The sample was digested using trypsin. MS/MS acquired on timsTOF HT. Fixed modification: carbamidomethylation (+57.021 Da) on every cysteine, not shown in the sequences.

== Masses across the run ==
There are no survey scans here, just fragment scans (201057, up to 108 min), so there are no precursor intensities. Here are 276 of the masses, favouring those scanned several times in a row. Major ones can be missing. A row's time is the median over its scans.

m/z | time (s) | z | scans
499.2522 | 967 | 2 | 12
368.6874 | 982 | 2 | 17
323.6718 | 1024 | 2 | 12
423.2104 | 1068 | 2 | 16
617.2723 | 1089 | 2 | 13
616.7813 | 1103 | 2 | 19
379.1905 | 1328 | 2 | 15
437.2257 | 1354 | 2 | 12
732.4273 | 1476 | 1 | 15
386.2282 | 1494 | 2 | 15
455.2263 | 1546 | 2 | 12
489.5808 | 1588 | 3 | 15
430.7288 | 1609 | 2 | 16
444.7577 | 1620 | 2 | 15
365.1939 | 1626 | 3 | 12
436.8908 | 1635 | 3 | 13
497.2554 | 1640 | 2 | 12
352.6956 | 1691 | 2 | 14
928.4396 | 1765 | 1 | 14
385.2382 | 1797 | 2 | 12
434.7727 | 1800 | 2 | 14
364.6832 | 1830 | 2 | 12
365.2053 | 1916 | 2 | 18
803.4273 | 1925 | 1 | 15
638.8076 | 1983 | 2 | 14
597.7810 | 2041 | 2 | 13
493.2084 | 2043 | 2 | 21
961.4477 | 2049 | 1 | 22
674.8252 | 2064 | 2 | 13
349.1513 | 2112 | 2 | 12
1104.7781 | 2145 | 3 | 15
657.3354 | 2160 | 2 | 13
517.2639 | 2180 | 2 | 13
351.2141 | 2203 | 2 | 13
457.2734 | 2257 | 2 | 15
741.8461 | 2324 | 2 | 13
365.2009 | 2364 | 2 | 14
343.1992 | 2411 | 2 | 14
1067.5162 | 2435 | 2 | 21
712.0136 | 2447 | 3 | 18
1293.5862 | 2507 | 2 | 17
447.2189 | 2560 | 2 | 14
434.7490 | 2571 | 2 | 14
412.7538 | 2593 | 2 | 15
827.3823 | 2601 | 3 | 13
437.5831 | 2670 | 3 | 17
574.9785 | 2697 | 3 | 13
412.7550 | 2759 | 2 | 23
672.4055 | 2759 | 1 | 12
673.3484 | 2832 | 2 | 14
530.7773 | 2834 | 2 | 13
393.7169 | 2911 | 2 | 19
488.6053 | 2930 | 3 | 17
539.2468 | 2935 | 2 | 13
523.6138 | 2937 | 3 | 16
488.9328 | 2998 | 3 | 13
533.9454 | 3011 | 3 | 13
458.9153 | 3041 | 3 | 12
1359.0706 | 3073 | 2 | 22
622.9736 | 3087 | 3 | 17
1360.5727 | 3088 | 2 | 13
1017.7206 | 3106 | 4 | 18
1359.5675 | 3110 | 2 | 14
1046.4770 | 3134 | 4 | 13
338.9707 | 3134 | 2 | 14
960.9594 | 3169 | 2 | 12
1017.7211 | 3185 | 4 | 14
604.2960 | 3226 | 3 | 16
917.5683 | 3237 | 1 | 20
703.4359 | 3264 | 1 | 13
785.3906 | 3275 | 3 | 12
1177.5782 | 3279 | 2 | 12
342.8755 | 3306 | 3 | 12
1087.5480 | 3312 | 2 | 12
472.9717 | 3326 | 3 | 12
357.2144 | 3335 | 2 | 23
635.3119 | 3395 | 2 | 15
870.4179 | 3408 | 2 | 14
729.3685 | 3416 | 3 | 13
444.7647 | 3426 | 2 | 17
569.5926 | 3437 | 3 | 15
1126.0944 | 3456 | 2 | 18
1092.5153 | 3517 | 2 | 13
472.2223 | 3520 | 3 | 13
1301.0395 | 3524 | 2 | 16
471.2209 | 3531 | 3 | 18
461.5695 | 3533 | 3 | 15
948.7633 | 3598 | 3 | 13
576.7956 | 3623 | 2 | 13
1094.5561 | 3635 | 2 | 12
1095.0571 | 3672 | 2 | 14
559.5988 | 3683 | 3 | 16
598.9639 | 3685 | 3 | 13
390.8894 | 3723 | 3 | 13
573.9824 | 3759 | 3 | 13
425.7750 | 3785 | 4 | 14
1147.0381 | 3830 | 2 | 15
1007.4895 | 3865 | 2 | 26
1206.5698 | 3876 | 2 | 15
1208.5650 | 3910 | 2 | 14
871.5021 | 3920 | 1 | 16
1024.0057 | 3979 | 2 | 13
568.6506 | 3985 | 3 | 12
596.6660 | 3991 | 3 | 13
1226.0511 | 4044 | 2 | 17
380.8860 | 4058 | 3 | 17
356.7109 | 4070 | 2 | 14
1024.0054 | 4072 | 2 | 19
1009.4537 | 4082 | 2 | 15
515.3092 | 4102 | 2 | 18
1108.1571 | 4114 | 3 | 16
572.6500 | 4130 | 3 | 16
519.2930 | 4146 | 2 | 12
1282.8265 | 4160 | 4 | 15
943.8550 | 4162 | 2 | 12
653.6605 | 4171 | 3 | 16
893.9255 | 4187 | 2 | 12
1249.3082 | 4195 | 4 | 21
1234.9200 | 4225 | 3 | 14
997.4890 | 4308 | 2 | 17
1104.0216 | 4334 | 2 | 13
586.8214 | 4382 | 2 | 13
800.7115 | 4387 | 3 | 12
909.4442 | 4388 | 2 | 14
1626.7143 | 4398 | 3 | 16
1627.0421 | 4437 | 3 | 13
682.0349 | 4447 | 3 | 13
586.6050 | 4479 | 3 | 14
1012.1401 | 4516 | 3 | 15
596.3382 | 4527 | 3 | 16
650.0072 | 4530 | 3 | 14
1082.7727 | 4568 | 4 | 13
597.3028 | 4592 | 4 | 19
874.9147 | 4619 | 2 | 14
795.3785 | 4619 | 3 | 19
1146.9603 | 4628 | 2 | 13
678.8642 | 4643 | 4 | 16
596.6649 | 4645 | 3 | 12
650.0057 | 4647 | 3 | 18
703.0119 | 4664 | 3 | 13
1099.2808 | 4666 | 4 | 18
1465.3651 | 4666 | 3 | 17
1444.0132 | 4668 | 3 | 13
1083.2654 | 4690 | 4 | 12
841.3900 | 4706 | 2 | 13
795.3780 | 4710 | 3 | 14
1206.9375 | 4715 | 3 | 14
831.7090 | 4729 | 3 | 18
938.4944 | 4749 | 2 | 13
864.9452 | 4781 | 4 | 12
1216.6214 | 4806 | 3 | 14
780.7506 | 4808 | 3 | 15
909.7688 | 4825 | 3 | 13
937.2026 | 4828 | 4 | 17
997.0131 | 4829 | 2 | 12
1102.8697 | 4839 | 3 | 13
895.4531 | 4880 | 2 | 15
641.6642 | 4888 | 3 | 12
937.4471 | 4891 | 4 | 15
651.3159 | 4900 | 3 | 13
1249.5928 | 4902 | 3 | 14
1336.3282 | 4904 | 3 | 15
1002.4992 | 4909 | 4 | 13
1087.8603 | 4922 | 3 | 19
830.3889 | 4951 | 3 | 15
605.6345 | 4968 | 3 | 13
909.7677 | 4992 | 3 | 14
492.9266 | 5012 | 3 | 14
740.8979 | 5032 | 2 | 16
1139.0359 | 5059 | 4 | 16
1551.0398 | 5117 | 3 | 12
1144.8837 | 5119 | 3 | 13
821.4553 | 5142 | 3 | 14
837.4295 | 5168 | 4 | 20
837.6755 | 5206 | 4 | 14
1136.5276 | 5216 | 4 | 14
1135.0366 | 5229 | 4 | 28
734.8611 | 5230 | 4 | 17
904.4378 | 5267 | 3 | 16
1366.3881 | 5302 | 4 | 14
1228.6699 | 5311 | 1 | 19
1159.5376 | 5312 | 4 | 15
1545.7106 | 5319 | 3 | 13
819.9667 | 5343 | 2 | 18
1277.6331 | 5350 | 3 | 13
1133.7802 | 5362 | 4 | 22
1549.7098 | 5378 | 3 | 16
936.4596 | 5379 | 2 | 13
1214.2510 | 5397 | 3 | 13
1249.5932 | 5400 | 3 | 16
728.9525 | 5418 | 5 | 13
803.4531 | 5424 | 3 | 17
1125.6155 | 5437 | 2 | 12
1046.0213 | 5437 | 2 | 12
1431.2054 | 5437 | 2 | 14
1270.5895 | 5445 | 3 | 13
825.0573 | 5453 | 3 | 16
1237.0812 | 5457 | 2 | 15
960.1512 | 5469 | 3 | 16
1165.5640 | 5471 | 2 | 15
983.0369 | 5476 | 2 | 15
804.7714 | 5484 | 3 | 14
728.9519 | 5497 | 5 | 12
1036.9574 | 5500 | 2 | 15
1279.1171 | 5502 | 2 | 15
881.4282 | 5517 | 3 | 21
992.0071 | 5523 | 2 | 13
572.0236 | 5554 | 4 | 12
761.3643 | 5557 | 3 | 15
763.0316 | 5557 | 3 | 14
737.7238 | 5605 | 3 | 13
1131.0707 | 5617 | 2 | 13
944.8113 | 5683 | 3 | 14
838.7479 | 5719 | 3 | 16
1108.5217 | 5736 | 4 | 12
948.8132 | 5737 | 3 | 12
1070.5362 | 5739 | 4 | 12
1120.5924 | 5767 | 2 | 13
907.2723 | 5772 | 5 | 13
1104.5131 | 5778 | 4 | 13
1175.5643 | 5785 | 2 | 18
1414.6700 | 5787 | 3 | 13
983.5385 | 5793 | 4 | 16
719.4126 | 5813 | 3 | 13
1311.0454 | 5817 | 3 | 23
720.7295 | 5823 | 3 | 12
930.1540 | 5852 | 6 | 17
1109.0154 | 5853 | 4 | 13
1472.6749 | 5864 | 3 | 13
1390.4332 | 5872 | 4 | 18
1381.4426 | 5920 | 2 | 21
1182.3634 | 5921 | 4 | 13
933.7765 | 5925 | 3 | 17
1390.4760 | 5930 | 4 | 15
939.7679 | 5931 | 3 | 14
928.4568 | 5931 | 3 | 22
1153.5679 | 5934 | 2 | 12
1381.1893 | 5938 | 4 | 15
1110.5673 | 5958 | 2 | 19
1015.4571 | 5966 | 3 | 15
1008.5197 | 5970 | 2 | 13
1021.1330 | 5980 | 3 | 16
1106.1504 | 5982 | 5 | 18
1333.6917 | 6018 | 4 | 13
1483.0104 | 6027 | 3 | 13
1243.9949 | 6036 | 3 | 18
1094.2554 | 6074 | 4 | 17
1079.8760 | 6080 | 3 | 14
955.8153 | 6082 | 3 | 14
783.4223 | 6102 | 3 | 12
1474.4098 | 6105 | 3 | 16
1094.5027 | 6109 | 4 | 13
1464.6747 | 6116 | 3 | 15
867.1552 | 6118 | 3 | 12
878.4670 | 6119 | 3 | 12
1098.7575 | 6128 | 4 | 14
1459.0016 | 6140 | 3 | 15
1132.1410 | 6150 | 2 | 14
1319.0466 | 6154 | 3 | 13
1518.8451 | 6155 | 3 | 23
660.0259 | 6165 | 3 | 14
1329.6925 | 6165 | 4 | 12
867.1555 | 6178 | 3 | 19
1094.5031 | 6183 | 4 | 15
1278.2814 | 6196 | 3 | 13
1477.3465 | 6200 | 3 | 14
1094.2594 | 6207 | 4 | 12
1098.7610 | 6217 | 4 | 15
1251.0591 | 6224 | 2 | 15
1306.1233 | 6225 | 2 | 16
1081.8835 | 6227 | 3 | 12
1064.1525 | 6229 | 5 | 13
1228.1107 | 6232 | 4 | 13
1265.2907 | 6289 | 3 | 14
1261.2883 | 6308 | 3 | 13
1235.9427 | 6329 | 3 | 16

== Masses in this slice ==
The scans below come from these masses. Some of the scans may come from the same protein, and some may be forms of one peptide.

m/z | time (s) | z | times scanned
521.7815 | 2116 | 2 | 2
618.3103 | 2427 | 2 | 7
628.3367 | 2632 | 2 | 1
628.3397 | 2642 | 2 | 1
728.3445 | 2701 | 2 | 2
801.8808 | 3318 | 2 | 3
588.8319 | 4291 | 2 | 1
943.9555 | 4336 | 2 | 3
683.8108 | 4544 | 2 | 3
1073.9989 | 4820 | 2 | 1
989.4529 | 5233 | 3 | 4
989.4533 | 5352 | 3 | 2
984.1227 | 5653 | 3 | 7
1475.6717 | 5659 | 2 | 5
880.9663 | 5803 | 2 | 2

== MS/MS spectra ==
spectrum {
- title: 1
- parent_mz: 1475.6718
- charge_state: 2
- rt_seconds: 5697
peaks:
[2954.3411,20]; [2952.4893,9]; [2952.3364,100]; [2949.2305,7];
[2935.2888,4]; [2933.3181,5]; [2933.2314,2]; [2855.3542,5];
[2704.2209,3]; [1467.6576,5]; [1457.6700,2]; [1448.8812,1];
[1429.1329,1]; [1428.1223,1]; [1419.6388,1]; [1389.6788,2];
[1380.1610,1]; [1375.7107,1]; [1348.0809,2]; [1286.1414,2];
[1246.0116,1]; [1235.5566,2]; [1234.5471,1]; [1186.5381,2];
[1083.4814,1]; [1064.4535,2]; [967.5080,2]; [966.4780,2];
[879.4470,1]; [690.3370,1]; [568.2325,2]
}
Candidate: FVEWGANEMGLNFICDTSYNDQVLK
Confidence: probable
Protein: Phage protein (A0A6M4B7D8, Pseudomonas phage Epa15)
Annotation: 690.3370 [b6], 879.4470 [y7], 966.4780 [y8], 1064.4535 [b9], 1186.5381 [y21-NH3^2], 1234.5471 [b11], 1235.5566 [b11+i], 2704.2209 [y23]

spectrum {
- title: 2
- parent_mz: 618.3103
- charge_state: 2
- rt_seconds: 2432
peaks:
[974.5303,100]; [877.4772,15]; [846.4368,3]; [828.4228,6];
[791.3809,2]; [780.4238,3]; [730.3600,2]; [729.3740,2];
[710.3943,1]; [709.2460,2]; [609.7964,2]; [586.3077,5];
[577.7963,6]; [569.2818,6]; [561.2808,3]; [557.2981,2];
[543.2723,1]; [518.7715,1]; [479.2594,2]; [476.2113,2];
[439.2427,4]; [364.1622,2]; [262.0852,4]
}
Candidate: NM[Oxidation]PPANTTFVK
Confidence: probable
Protein: Phage protein (A0A6M4B7D8, Pseudomonas phage Epa15)
Annotation: 262.0852 [b2], 439.2427 [y8^2], 479.2594 [y9-NH3^2], 561.2808 [y10^2], 586.3077 [precursor-CH4SO^2], 609.7964 [precursor-NH3^2], 780.4238 [y7], 877.4772 [y8], 974.5303 [y9]

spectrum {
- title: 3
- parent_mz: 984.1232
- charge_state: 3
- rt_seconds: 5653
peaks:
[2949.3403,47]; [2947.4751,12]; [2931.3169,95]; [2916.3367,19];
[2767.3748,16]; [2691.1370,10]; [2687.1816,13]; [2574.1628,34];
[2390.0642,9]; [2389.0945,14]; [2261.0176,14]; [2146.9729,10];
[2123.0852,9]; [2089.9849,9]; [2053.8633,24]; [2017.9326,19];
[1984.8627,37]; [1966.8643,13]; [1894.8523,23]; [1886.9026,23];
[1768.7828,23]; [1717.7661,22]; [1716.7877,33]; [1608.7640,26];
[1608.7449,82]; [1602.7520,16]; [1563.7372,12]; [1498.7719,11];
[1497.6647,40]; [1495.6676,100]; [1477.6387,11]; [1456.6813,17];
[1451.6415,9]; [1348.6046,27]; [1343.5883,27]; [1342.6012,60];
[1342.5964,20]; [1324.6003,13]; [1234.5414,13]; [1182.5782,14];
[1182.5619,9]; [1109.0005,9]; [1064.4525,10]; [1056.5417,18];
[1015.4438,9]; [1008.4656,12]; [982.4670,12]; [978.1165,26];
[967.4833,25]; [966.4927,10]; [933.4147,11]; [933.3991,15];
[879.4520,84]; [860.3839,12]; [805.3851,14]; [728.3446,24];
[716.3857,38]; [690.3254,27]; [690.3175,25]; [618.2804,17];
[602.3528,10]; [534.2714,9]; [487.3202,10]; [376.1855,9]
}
Same neutral mass as scan 1, in a different charge state. Shared peaks include that scan's b6, b9, b11, y7 and y8.
Candidate: FVEWGANEMGLNFICDTSYNDQVLK
Confidence: confident
Protein: Phage protein (A0A6M4B7D8, Pseudomonas phage Epa15)
Annotation: 376.1855 [b3], 487.3202 [y4], 534.2714 [y9^2], 602.3528 [y5], 690.3254 [b6], 716.3857 [y6], 728.3446 [y12^2], 879.4520 [y7], 933.4147 [b8], 966.4927 [y8], 978.1165 [precursor-H2O^3], 1064.4525 [b9], 1182.5619 [y10], 1234.5414 [b11], 1324.6003 [y11-H2O], 1342.5964 [y11], 1343.5883 [y23-H2O^2], 1348.6046 [b12], 1477.6387 [b13-H2O], 1495.6676 [b13], 1602.7520 [y13], 1608.7449 [b14], 1716.7877 [y14], 1768.7828 [b15], 1886.9026 [y16], 1966.8643 [b17-H2O], 1984.8627 [b17], 2017.9326 [y17], 2053.8633 [b18-H2O], 2146.9729 [y18], 2261.0176 [y19], 2389.0945 [y21], 2687.1816 [y23-NH3], 2691.1370 [b23]

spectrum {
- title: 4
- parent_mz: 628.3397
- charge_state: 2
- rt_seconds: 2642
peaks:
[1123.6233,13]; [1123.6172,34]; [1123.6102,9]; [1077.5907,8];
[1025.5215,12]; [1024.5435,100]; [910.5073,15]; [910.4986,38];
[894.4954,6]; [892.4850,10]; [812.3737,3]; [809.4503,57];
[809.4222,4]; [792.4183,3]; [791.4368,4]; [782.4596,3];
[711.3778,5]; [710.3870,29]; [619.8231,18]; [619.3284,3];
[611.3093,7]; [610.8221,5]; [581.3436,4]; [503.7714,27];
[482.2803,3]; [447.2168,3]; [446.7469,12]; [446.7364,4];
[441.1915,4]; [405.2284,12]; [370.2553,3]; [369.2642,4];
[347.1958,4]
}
Candidate: VIRPDEVTNVN
Confidence: confident
Protein: Phage protein (A0A6M4B7D8, Pseudomonas phage Epa15)
Annotation: 369.2642 [b3], 405.2284 [b7^2], 446.7469 [b8-H2O^2], 447.2168 [y4], 503.7714 [b9-H2O^2], 581.3436 [b5], 619.3284 [precursor-H2O^2], 619.8231 [precursor-NH3^2], 710.3870 [b6], 791.4368 [b7-H2O], 792.4183 [b7-NH3], 809.4503 [b7], 892.4850 [b8-H2O], 910.4986 [b8], 1024.5435 [b9], 1123.6102 [b10]

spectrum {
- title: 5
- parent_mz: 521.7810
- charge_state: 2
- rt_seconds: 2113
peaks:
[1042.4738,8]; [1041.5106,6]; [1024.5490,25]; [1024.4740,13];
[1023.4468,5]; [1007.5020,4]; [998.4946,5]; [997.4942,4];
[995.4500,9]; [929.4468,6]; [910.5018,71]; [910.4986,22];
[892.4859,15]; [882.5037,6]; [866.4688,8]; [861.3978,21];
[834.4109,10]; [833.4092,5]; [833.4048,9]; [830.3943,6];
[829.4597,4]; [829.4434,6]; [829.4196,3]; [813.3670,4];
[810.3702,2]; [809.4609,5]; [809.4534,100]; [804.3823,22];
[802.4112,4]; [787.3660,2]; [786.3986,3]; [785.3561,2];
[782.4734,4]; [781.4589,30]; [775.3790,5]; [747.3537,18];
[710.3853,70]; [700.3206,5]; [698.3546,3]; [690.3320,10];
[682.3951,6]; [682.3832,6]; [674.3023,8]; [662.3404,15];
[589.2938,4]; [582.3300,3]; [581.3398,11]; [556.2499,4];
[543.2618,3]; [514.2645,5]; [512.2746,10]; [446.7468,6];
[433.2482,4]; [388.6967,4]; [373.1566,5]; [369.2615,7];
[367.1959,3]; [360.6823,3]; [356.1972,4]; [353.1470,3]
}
Compared with scan 4, the neutral mass is about 213.12 Da lighter. Shared peaks include scan 4's b3, b5, b6, b7 and b8.
Candidate: VIRPDEVTN
Confidence: confident
Protein: Phage protein (A0A6M4B7D8, Pseudomonas phage Epa15)
Annotation: 369.2615 [b3], 446.7468 [b8-H2O^2], 581.3398 [b5], 674.3023 [y6], 710.3853 [b6], 781.4589 [a7], 809.4534 [b7], 813.3670 [y7-NH3], 830.3943 [y7], 882.5037 [a8], 892.4859 [b8-H2O], 910.4986 [b8]

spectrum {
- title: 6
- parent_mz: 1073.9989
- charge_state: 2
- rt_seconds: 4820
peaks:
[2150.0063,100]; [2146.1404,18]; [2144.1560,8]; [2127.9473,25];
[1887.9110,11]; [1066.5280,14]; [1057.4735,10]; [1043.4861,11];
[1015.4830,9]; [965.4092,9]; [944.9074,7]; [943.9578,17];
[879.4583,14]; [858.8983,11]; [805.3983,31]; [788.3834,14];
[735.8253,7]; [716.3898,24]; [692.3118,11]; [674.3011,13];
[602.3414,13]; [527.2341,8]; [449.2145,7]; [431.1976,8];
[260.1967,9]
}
Compared with scan 3, this peptide measures about 803.36 Da lighter. Recurring here: scan 3's y5, y6 and y7. Shifted by that mass: that scan's b13 to 692.3118 (b6 here), b14 to 805.3983 (b7 here), b15 to 965.4092 (b8 here).
Candidate: EMGLNFICDTSYNDQVLK
Confidence: confident
Protein: Phage protein (A0A6M4B7D8, Pseudomonas phage Epa15)
Annotation: 260.1967 [y2], 431.1976 [b4], 527.2341 [b5-H2O], 602.3414 [y5], 674.3011 [b6-H2O], 692.3118 [b6], 716.3898 [y6], 805.3983 [b7], 858.8983 [y14^2], 879.4583 [y7], 943.9578 [y16^2], 965.4092 [b8]

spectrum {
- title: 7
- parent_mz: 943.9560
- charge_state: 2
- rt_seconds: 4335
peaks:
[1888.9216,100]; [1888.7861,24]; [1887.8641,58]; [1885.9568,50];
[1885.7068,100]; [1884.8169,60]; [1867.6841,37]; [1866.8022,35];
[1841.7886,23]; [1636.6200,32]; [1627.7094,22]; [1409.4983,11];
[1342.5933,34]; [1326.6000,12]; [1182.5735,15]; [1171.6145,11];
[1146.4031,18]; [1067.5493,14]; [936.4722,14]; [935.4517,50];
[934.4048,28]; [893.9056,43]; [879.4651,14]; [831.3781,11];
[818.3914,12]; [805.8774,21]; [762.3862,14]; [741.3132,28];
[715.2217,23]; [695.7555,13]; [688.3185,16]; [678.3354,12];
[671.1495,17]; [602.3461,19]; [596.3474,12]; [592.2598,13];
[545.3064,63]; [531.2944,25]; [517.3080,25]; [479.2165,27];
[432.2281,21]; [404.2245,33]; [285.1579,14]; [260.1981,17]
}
Compared with scan 6, the neutral mass is about 260.09 Da lighter. The peaks in common include that scan's y2, y5 and y7. Shifted by that mass: that scan's b6 to 432.2281 (b4 here), b7 to 545.3064 (b5 here).
Candidate: GLNFICDTSYNDQVLK
Confidence: confident
Protein: Phage protein (A0A6M4B7D8, Pseudomonas phage Epa15)
Annotation: 260.1981 [y2], 285.1579 [b3], 432.2281 [b4], 545.3064 [b5], 602.3461 [y5], 688.3185 [b6-NH3], 879.4651 [y7], 935.4517 [precursor-NH3^2], 1067.5493 [y9], 1182.5735 [y10], 1342.5933 [y11], 1627.7094 [b14]

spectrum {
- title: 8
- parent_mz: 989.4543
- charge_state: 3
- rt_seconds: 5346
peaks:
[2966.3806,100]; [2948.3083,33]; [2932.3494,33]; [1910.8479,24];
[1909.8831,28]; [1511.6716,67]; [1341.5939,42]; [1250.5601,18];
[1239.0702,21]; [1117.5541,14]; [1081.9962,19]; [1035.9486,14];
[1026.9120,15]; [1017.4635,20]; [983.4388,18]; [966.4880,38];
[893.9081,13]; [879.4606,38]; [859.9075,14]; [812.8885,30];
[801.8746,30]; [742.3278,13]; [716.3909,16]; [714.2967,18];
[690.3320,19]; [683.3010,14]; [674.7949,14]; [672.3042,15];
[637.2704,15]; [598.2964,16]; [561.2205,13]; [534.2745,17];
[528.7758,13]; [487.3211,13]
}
Against scan 3, this peptide measures about 15.99 Da heavier. Recurring here: that scan's b6, y4, y6, y7, y8 and y9^2. Moved by the same mass: scan 3's b11 to 1250.5601, b13 to 1511.6716.
Candidate: FVEWGANEM[Oxidation]GLNFICDTSYNDQVLK
Confidence: probable
Protein: Phage protein (A0A6M4B7D8, Pseudomonas phage Epa15)
Annotation: 487.3211 [y4], 534.2745 [y9^2], 672.3042 [b6-H2O], 690.3320 [b6], 716.3909 [y6], 801.8746 [y13^2], 879.4606 [y7], 966.4880 [y8], 983.4388 [precursor-H2O^3], 1017.4635 [y17^2], 1081.9962 [y18^2], 1250.5601 [b11], 1511.6716 [b13]

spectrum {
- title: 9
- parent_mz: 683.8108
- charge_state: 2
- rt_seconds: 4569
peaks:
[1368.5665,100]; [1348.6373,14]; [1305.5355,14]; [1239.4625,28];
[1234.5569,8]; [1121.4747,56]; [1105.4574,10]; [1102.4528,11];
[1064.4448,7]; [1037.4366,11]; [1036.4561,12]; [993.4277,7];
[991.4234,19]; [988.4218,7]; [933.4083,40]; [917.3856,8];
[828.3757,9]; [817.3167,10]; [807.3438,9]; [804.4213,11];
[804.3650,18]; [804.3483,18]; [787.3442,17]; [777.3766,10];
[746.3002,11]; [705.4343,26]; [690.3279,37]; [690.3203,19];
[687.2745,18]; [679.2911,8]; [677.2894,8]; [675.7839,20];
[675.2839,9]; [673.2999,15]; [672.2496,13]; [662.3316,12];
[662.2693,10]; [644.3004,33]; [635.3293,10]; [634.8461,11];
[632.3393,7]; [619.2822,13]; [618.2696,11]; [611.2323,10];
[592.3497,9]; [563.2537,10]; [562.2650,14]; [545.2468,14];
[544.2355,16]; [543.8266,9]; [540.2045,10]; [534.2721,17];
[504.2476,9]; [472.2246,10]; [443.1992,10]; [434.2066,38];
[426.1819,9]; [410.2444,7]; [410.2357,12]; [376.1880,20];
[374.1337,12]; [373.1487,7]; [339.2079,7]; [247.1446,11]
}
Compared with scan 1, the neutral mass is about 1583.72 Da lighter. Shared peaks include that scan's b6, b9 and b11.
Candidate: FVEWGANEMGLN
Confidence: confident
Protein: Phage protein (A0A6M4B7D8, Pseudomonas phage Epa15)
Annotation: 247.1446 [b2], 373.1487 [int. EWG], 376.1880 [b3], 434.2066 [y4], 534.2721 [a4], 545.2468 [y5-H2O], 562.2650 [b4], 563.2537 [y5], 619.2822 [b5], 662.3316 [a6], 675.2839 [precursor-NH3^2], 677.2894 [y6], 690.3279 [b6], 787.3442 [b7-NH3], 804.3650 [b7], 933.4083 [b8], 991.4234 [y9], 1036.4561 [a9], 1064.4448 [b9], 1102.4528 [y10-H2O], 1121.4747 [b10], 1234.5569 [b11]

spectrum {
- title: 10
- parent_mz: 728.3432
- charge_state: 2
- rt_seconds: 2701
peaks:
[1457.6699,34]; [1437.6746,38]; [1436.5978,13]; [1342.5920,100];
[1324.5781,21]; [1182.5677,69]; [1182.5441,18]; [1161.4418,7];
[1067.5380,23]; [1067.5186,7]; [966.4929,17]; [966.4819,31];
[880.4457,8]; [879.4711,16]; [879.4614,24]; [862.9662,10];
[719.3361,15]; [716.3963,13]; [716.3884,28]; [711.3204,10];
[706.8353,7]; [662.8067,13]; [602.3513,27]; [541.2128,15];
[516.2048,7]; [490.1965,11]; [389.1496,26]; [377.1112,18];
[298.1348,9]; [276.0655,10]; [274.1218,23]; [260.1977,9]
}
Compared with scan 7, the neutral mass is about 431.23 Da lighter. Recurring here: scan 7's y2, y5, y7, y9, y10 and y11.
Candidate: ICDTSYNDQVLK
Confidence: confident
Protein: Phage protein (A0A6M4B7D8, Pseudomonas phage Epa15)
Annotation: 260.1977 [y2], 274.1218 [b2], 276.0655 [int. CD], 377.1112 [int. CDT], 389.1496 [b3], 490.1965 [b4], 602.3513 [y5], 716.3963 [y6], 719.3361 [precursor-H2O^2], 879.4614 [y7], 966.4929 [y8], 1067.5380 [y9], 1182.5677 [y10], 1324.5781 [y11-H2O], 1342.5920 [y11]

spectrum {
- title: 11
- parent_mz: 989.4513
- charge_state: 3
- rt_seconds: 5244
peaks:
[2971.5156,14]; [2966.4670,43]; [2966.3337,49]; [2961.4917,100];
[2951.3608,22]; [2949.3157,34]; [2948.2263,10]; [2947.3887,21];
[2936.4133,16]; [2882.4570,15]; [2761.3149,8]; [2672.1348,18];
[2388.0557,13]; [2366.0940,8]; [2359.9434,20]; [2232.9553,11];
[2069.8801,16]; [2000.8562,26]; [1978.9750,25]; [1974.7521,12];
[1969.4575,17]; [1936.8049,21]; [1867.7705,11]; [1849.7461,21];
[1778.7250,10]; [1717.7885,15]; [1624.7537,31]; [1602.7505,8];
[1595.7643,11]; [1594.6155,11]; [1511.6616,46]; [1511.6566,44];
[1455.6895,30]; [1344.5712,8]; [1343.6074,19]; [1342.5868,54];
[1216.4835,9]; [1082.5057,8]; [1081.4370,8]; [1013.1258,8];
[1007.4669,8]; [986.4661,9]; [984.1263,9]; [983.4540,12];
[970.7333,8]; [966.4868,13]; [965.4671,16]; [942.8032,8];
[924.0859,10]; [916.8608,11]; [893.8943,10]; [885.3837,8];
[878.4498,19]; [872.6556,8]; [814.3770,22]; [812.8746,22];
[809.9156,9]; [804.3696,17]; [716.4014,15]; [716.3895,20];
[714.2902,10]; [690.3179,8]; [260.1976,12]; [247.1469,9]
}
Same precursor as scan 8, but 2 min earlier. The peaks in common include scan 8's b6, b13, y6 and y8.
Candidate: FVEWGANEM[Oxidation]GLNFICDTSYNDQVLK
Confidence: probable
Protein: Phage protein (A0A6M4B7D8, Pseudomonas phage Epa15)
Annotation: 247.1469 [b2], 260.1976 [y2], 690.3179 [b6], 716.3895 [y6], 804.3696 [b7], 966.4868 [y8], 983.4540 [precursor-H2O^3], 1342.5868 [y11], 1455.6895 [y12], 1511.6616 [b13], 1602.7505 [y13], 1624.7537 [b14], 2000.8562 [b17], 2069.8801 [b18-H2O], 2232.9553 [b19-H2O], 2388.0557 [y21-NH3], 2966.3337 [precursor]

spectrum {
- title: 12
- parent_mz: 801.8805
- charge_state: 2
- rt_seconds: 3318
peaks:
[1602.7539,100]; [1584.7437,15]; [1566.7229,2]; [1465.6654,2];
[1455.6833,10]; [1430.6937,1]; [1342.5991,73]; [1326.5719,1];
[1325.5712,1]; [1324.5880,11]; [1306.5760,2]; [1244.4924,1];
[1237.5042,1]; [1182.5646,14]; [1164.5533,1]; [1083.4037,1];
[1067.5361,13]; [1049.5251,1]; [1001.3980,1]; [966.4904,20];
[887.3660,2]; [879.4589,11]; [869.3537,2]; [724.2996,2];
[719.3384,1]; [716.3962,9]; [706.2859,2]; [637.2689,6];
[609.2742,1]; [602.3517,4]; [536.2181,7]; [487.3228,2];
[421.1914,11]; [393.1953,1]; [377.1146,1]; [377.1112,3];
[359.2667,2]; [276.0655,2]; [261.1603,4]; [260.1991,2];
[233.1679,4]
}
Relative to scan 10, this peptide measures about 147.07 Da heavier. The peaks in common include that scan's y2, y5, y6, y7, y8, y9, y10 and y11. Shifted by that mass: scan 10's b2 to 421.1914 (b3 here), b3 to 536.2181 (b4 here), b4 to 637.2689 (b5 here).
Candidate: FICDTSYNDQVLK
Confidence: confident
Protein: Phage protein (A0A6M4B7D8, Pseudomonas phage Epa15)
Annotation: 233.1679 [a2], 260.1991 [y2], 261.1603 [b2], 276.0655 [int. CD], 359.2667 [y3], 377.1146 [int. CDT], 393.1953 [a3], 421.1914 [b3], 487.3228 [y4], 536.2181 [b4], 602.3517 [y5], 609.2742 [a5], 637.2689 [b5], 706.2859 [b6-H2O], 716.3962 [y6], 719.3384 [y12-H2O^2], 724.2996 [b6], 869.3537 [b7-H2O], 879.4589 [y7], 887.3660 [b7], 966.4904 [y8], 1001.3980 [b8], 1049.5251 [y9-H2O], 1067.5361 [y9], 1164.5533 [y10-H2O], 1182.5646 [y10], 1244.4924 [b10], 1324.5880 [y11-H2O], 1342.5991 [y11], 1455.6833 [y12], 1602.7539 [precursor]

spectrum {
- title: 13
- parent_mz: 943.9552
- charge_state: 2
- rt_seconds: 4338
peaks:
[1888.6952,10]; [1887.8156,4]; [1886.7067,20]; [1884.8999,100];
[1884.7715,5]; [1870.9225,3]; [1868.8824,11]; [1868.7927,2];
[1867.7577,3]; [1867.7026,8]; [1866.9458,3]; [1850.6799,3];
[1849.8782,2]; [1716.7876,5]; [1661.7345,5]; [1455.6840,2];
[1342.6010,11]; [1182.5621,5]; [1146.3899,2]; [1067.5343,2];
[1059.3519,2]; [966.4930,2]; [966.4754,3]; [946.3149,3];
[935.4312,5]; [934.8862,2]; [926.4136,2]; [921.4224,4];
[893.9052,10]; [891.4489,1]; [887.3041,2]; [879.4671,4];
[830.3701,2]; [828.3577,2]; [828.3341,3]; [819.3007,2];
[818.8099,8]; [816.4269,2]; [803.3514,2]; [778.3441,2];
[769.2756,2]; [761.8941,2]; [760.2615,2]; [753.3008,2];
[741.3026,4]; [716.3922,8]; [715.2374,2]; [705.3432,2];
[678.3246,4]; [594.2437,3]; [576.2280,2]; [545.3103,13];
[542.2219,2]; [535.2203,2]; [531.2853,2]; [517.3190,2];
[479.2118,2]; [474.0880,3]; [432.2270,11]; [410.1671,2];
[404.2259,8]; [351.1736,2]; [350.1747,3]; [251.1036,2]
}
Same precursor as scan 7 and at about the same time. The peaks in common include that scan's b4, b5, y7, y9, y10 and y11.
Candidate: GLNFICDTSYNDQVLK
Confidence: confident
Protein: Phage protein (A0A6M4B7D8, Pseudomonas phage Epa15)
Annotation: 432.2270 [b4], 517.3190 [a5], 545.3103 [b5], 705.3432 [b6], 716.3922 [y6], 803.3514 [b7-NH3], 879.4671 [y7], 921.4224 [b8], 935.4312 [precursor-NH3^2], 966.4930 [y8], 1067.5343 [y9], 1182.5621 [y10], 1342.6010 [y11], 1455.6840 [y12], 1716.7876 [y14]

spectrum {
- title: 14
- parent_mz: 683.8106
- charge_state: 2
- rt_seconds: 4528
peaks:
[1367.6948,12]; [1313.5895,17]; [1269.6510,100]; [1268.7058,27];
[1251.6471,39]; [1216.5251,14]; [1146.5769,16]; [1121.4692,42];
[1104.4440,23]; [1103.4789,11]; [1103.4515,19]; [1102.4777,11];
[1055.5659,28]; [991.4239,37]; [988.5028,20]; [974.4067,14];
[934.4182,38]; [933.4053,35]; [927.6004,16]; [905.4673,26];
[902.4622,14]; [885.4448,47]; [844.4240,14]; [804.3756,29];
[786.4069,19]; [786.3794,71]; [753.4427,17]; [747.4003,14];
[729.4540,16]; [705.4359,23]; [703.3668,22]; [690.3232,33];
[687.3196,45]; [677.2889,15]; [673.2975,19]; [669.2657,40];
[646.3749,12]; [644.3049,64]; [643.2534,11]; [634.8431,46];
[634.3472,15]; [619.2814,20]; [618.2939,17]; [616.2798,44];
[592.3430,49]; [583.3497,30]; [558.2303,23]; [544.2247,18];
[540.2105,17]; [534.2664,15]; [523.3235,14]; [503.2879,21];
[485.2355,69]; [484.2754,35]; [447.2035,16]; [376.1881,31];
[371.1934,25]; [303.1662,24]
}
The same precursor as scan 9. Shared peaks include scan 9's b3, b5, b6, b7, b8, b10, y6 and y9.
Candidate: FVEWGANEMGLN
Confidence: confident
Protein: Phage protein (A0A6M4B7D8, Pseudomonas phage Epa15)
Annotation: 303.1662 [y3], 376.1881 [b3], 619.2814 [b5], 677.2889 [y6], 690.3232 [b6], 804.3756 [b7], 933.4053 [b8], 974.4067 [y9-NH3], 991.4239 [y9], 1102.4777 [y10-H2O], 1103.4515 [b10-H2O], 1103.4789 [y10-H2O+i], 1104.4440 [b10-NH3], 1121.4692 [b10], 1216.5251 [b11-H2O]

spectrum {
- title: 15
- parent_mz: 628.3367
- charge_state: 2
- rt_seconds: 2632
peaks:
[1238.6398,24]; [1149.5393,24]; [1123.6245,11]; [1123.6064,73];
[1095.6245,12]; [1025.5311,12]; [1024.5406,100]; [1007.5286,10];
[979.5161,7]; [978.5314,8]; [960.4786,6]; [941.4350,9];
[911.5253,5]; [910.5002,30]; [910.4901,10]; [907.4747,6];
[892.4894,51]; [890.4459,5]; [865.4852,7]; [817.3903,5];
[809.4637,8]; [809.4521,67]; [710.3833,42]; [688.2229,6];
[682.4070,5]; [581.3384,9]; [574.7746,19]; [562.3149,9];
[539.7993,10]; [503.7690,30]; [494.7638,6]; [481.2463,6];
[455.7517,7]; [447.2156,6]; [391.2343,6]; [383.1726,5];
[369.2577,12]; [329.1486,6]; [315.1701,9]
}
The same precursor as scan 4 and at about the same time. Recurring here: that scan's b3, b5, b6, b7, b8, b9, b10 and y4.
Candidate: VIRPDEVTNVN
Confidence: confident
Protein: Phage protein (A0A6M4B7D8, Pseudomonas phage Epa15)
Annotation: 329.1486 [y3-NH3], 369.2577 [b3], 447.2156 [y4], 455.7517 [b8^2], 503.7690 [b9-H2O^2], 562.3149 [b10^2], 581.3384 [b5], 710.3833 [b6], 809.4521 [b7], 892.4894 [b8-H2O], 910.5002 [b8], 1007.5286 [b9-NH3], 1024.5406 [b9], 1123.6064 [b10]

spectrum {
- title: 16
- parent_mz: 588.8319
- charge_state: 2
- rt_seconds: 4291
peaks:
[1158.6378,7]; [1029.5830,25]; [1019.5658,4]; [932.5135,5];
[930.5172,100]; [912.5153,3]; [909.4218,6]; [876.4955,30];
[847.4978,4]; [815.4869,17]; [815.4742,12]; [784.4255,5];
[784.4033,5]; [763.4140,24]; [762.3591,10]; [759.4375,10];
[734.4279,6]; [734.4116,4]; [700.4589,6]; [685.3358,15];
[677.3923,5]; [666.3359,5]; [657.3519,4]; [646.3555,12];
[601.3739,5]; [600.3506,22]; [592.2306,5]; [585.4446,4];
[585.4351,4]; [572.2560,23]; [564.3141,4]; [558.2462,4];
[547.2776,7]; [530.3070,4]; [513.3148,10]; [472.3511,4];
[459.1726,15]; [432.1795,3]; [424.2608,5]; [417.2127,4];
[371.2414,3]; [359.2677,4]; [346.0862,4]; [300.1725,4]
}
Candidate: FVDDDILIVK
Confidence: confident
Protein: Phage protein (A0A6M4B7D8, Pseudomonas phage Epa15)
Annotation: 346.0862 [int. DDD], 359.2677 [y3], 459.1726 [int. DDDI], 472.3511 [y4], 585.4351 [y5], 592.2306 [b5], 700.4589 [y6], 815.4869 [y7], 912.5153 [y8-H2O], 930.5172 [y8], 1029.5830 [y9]

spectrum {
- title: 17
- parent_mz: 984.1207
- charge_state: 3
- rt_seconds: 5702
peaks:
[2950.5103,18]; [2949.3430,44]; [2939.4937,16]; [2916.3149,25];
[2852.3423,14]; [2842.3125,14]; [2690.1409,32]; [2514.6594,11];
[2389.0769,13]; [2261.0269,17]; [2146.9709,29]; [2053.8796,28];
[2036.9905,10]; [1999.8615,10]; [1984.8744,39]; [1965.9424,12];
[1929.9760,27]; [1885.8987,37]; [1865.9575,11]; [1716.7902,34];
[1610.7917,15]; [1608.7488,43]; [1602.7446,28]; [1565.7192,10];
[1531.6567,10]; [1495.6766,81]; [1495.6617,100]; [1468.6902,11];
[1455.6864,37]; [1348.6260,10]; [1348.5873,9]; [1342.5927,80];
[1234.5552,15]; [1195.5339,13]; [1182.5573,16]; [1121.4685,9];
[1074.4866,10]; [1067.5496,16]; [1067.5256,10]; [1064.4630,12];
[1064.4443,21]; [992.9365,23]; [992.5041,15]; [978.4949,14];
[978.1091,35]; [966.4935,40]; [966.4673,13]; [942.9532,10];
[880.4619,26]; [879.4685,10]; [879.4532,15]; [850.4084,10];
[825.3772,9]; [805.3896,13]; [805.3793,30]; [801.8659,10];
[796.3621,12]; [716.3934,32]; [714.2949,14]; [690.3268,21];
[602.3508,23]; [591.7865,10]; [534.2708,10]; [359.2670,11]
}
Same precursor as scan 3. Shared peaks include that scan's y9^2, y10, y11, y13, y14, y18, y19 and y21.
Candidate: FVEWGANEMGLNFICDTSYNDQVLK
Confidence: confident
Protein: Phage protein (A0A6M4B7D8, Pseudomonas phage Epa15)
Annotation: 359.2670 [y3], 534.2708 [y9^2], 591.7865 [y10^2], 602.3508 [y5], 690.3268 [b6], 716.3934 [y6], 801.8659 [y13^2], 879.4532 [y7], 966.4935 [y8], 978.1091 [precursor-H2O^3], 1064.4443 [b9], 1067.5256 [y9], 1121.4685 [b10], 1182.5573 [y10], 1234.5552 [b11], 1342.5927 [y11], 1348.5873 [b12], 1455.6864 [y12], 1495.6617 [b13], 1602.7446 [y13], 1608.7488 [b14], 1716.7902 [y14], 1984.8744 [b17], 2053.8796 [b18-H2O], 2146.9709 [y18], 2261.0269 [y19], 2389.0769 [y21]

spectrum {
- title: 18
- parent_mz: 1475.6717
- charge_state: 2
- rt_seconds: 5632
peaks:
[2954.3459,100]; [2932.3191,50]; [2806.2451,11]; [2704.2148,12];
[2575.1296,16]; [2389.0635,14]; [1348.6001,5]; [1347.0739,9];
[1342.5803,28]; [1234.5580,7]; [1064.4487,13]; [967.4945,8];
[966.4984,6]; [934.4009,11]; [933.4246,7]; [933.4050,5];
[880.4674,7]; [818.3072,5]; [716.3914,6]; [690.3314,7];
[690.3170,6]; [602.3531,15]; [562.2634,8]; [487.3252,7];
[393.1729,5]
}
The same precursor as scan 1. The peaks in common include that scan's b6, b9, b11, y8 and y23.
Candidate: FVEWGANEMGLNFICDTSYNDQVLK
Confidence: confident
Protein: Phage protein (A0A6M4B7D8, Pseudomonas phage Epa15)
Annotation: 487.3252 [y4], 562.2634 [b4], 602.3531 [y5], 690.3314 [b6], 716.3914 [y6], 933.4050 [b8], 966.4984 [y8], 1064.4487 [b9], 1234.5580 [b11], 1342.5803 [y11], 1348.6001 [b12], 2389.0635 [y21], 2575.1296 [y22], 2704.2148 [y23]

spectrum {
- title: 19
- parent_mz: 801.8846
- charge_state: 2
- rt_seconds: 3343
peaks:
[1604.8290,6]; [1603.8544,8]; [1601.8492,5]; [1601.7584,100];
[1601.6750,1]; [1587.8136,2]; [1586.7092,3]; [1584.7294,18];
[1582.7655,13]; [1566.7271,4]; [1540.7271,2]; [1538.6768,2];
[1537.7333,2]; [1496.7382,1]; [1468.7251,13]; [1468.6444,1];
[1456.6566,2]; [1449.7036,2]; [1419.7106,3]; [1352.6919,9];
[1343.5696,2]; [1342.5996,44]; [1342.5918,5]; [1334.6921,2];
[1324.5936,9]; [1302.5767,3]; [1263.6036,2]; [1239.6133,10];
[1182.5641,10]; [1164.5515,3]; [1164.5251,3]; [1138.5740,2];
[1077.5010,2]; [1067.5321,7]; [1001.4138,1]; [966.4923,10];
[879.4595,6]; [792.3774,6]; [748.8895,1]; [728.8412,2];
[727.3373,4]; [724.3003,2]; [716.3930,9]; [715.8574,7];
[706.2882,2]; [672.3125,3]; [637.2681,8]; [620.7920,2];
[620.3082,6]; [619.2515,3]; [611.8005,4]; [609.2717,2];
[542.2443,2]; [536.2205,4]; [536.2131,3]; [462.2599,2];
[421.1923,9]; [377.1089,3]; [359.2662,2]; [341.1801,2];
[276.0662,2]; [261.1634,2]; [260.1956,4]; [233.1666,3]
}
The same precursor as scan 12 and at about the same time. Recurring here: scan 12's y2, y3, y6, y7, y8, y9, y10 and y11.
Candidate: FICDTSYNDQVLK
Confidence: confident
Protein: Phage protein (A0A6M4B7D8, Pseudomonas phage Epa15)
Annotation: 233.1666 [a2], 260.1956 [y2], 261.1634 [b2], 359.2662 [y3], 421.1923 [b3], 536.2205 [b4], 609.2717 [a5], 619.2515 [b5-H2O], 637.2681 [b5], 706.2882 [b6-H2O], 716.3930 [y6], 724.3003 [b6], 879.4595 [y7], 966.4923 [y8], 1001.4138 [b8], 1067.5321 [y9], 1164.5515 [y10-H2O], 1182.5641 [y10], 1324.5936 [y11-H2O], 1342.5918 [y11], 1343.5696 [b11], 1456.6566 [b12]

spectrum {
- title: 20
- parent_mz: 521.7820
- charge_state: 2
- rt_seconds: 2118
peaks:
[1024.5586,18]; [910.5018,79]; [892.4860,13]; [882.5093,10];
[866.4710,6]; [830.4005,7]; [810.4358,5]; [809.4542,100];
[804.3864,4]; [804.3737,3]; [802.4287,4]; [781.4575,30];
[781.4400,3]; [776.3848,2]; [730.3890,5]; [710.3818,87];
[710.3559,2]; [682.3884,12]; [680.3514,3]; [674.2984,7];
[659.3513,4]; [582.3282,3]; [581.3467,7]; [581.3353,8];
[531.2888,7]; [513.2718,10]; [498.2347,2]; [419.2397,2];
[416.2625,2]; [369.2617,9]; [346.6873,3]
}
Same precursor as scan 5 and at about the same time. Recurring here: that scan's b3, b5, b6, b7, b8, y6 and y7.
Candidate: VIRPDEVTN
Confidence: confident
Protein: Phage protein (A0A6M4B7D8, Pseudomonas phage Epa15)
Annotation: 346.6873 [b6-H2O^2], 369.2617 [b3], 498.2347 [int. RPDE], 513.2718 [precursor-NH3^2], 581.3353 [b5], 674.2984 [y6], 682.3884 [a6], 710.3818 [b6], 781.4575 [a7], 809.4542 [b7], 830.4005 [y7], 882.5093 [a8], 892.4860 [b8-H2O], 910.5018 [b8]

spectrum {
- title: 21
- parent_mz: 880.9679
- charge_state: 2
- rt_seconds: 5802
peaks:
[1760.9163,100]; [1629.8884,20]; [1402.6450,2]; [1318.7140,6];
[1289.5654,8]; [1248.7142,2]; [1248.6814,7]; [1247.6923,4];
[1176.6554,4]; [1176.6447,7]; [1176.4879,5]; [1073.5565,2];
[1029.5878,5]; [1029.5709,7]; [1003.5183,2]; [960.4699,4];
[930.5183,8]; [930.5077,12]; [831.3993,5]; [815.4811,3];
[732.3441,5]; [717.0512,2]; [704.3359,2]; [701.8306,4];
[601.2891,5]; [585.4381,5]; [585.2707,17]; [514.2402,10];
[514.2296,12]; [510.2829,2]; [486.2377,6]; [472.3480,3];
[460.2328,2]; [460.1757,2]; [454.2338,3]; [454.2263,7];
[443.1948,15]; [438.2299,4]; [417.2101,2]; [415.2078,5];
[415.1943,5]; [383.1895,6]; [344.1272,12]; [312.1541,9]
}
Against scan 16, this peptide measures about 584.27 Da heavier. The peaks in common include that scan's y4, y5, y7, y8 and y9. Moved by the same mass: that scan's b5 to 1176.4879 (b11 here).
Candidate: MPDVAAFVDDDILIVK
Confidence: confident
Protein: Phage protein (A0A6M4B7D8, Pseudomonas phage Epa15)
Annotation: 312.1541 [int. PDV], 344.1272 [b3], 383.1895 [int. PDVA], 443.1948 [b4], 454.2263 [int. PDVAA], 472.3480 [y4], 486.2377 [a5], 514.2296 [b5], 585.2707 [b6], 585.4381 [y5], 732.3441 [b7], 815.4811 [y7], 831.3993 [b8], 930.5183 [y8], 1029.5878 [y9], 1176.4879 [b11], 1176.6554 [y10], 1247.6923 [y11], 1289.5654 [b12], 1318.7140 [y12], 1402.6450 [b13], 1629.8884 [y15], 1760.9163 [precursor]

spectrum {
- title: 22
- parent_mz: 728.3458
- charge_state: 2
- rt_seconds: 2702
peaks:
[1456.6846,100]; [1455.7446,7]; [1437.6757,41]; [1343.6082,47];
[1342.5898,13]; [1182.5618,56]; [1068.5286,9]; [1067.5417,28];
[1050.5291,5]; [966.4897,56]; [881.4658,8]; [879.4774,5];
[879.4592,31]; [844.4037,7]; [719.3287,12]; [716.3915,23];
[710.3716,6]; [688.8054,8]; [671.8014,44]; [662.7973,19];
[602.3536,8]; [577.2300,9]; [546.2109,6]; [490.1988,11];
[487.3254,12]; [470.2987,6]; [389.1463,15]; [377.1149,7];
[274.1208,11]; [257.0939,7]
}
The same precursor as scan 10 and at about the same time. The peaks in common include scan 10's b4, y5, y6, y7, y8, y9, y10 and y11.
Candidate: ICDTSYNDQVLK
Confidence: confident
Protein: Phage protein (A0A6M4B7D8, Pseudomonas phage Epa15)
Annotation: 274.1208 [b2], 377.1149 [int. CDT], 389.1463 [b3], 470.2987 [y4-NH3], 487.3254 [y4], 490.1988 [b4], 577.2300 [b5], 602.3536 [y5], 662.7973 [y11-H2O^2], 671.8014 [y11^2], 716.3915 [y6], 719.3287 [precursor-H2O^2], 879.4592 [y7], 966.4897 [y8], 1050.5291 [y9-NH3], 1067.5417 [y9], 1182.5618 [y10], 1342.5898 [y11]

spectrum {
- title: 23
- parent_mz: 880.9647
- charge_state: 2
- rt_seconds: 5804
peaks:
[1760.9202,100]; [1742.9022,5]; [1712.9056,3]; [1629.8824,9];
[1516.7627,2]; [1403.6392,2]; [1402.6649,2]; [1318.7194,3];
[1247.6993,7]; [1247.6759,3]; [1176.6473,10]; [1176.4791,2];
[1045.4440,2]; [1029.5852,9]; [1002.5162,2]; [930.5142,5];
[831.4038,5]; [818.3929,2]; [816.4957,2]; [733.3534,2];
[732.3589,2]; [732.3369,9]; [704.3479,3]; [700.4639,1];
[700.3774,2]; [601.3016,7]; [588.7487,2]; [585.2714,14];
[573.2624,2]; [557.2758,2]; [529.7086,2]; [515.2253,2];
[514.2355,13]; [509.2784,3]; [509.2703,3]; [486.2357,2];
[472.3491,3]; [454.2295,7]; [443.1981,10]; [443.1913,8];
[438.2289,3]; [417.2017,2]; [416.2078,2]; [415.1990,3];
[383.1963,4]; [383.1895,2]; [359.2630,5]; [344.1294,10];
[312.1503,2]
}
The same precursor as scan 21 and at about the same time. Shared peaks include scan 21's b13, y4, y8, y9, y10, y11, y12 and y15.
Candidate: MPDVAAFVDDDILIVK
Confidence: confident
Protein: Phage protein (A0A6M4B7D8, Pseudomonas phage Epa15)
Annotation: 344.1294 [b3], 359.2630 [y3], 383.1963 [int. PDVA], 415.1990 [a4], 443.1981 [b4], 454.2295 [int. PDVAA], 472.3491 [y4], 486.2357 [a5], 514.2355 [b5], 557.2758 [a6], 585.2714 [b6], 601.3016 [int. PDVAAF], 700.4639 [y6], 704.3479 [a7], 732.3369 [b7], 831.4038 [b8], 930.5142 [y8], 1029.5852 [y9], 1176.4791 [b11], 1176.6473 [y10], 1247.6993 [y11], 1318.7194 [y12], 1402.6649 [b13], 1629.8824 [y15], 1760.9202 [precursor]

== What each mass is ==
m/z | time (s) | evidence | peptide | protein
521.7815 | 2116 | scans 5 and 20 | VIRPDEVTN | Phage protein (A0A6M4B7D8)
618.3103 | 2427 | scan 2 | NM[Oxidation]PPANTTFVK | Phage protein (A0A6M4B7D8)
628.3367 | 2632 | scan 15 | VIRPDEVTNVN | Phage protein (A0A6M4B7D8)
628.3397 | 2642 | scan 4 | VIRPDEVTNVN | Phage protein (A0A6M4B7D8)
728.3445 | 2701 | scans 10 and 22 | ICDTSYNDQVLK | Phage protein (A0A6M4B7D8)
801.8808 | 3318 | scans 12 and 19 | FICDTSYNDQVLK | Phage protein (A0A6M4B7D8)
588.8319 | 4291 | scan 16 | FVDDDILIVK | Phage protein (A0A6M4B7D8)
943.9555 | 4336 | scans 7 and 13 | GLNFICDTSYNDQVLK | Phage protein (A0A6M4B7D8)
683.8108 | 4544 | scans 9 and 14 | FVEWGANEMGLN | Phage protein (A0A6M4B7D8)
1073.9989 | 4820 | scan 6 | EMGLNFICDTSYNDQVLK | Phage protein (A0A6M4B7D8)
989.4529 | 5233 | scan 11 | FVEWGANEM[Oxidation]GLNFICDTSYNDQVLK | Phage protein (A0A6M4B7D8)
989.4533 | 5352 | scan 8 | FVEWGANEM[Oxidation]GLNFICDTSYNDQVLK | Phage protein (A0A6M4B7D8)
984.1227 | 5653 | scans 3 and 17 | FVEWGANEMGLNFICDTSYNDQVLK | Phage protein (A0A6M4B7D8)
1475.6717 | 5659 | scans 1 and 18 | FVEWGANEMGLNFICDTSYNDQVLK | Phage protein (A0A6M4B7D8)
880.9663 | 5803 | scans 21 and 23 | MPDVAAFVDDDILIVK | Phage protein (A0A6M4B7D8)

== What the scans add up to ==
- Scans 1, 2, 3, 4, 5, 6, 7, 8, 9, 10, 11, 12, 13, 14, 15, 16, 17, 18, 19, 20, 21, 22 and 23: 11 peptides of Phage protein (A0A6M4B7D8, Pseudomonas phage Epa15). These scans cover residues 132-167, 188-203 and 208-218 of its 287 residues.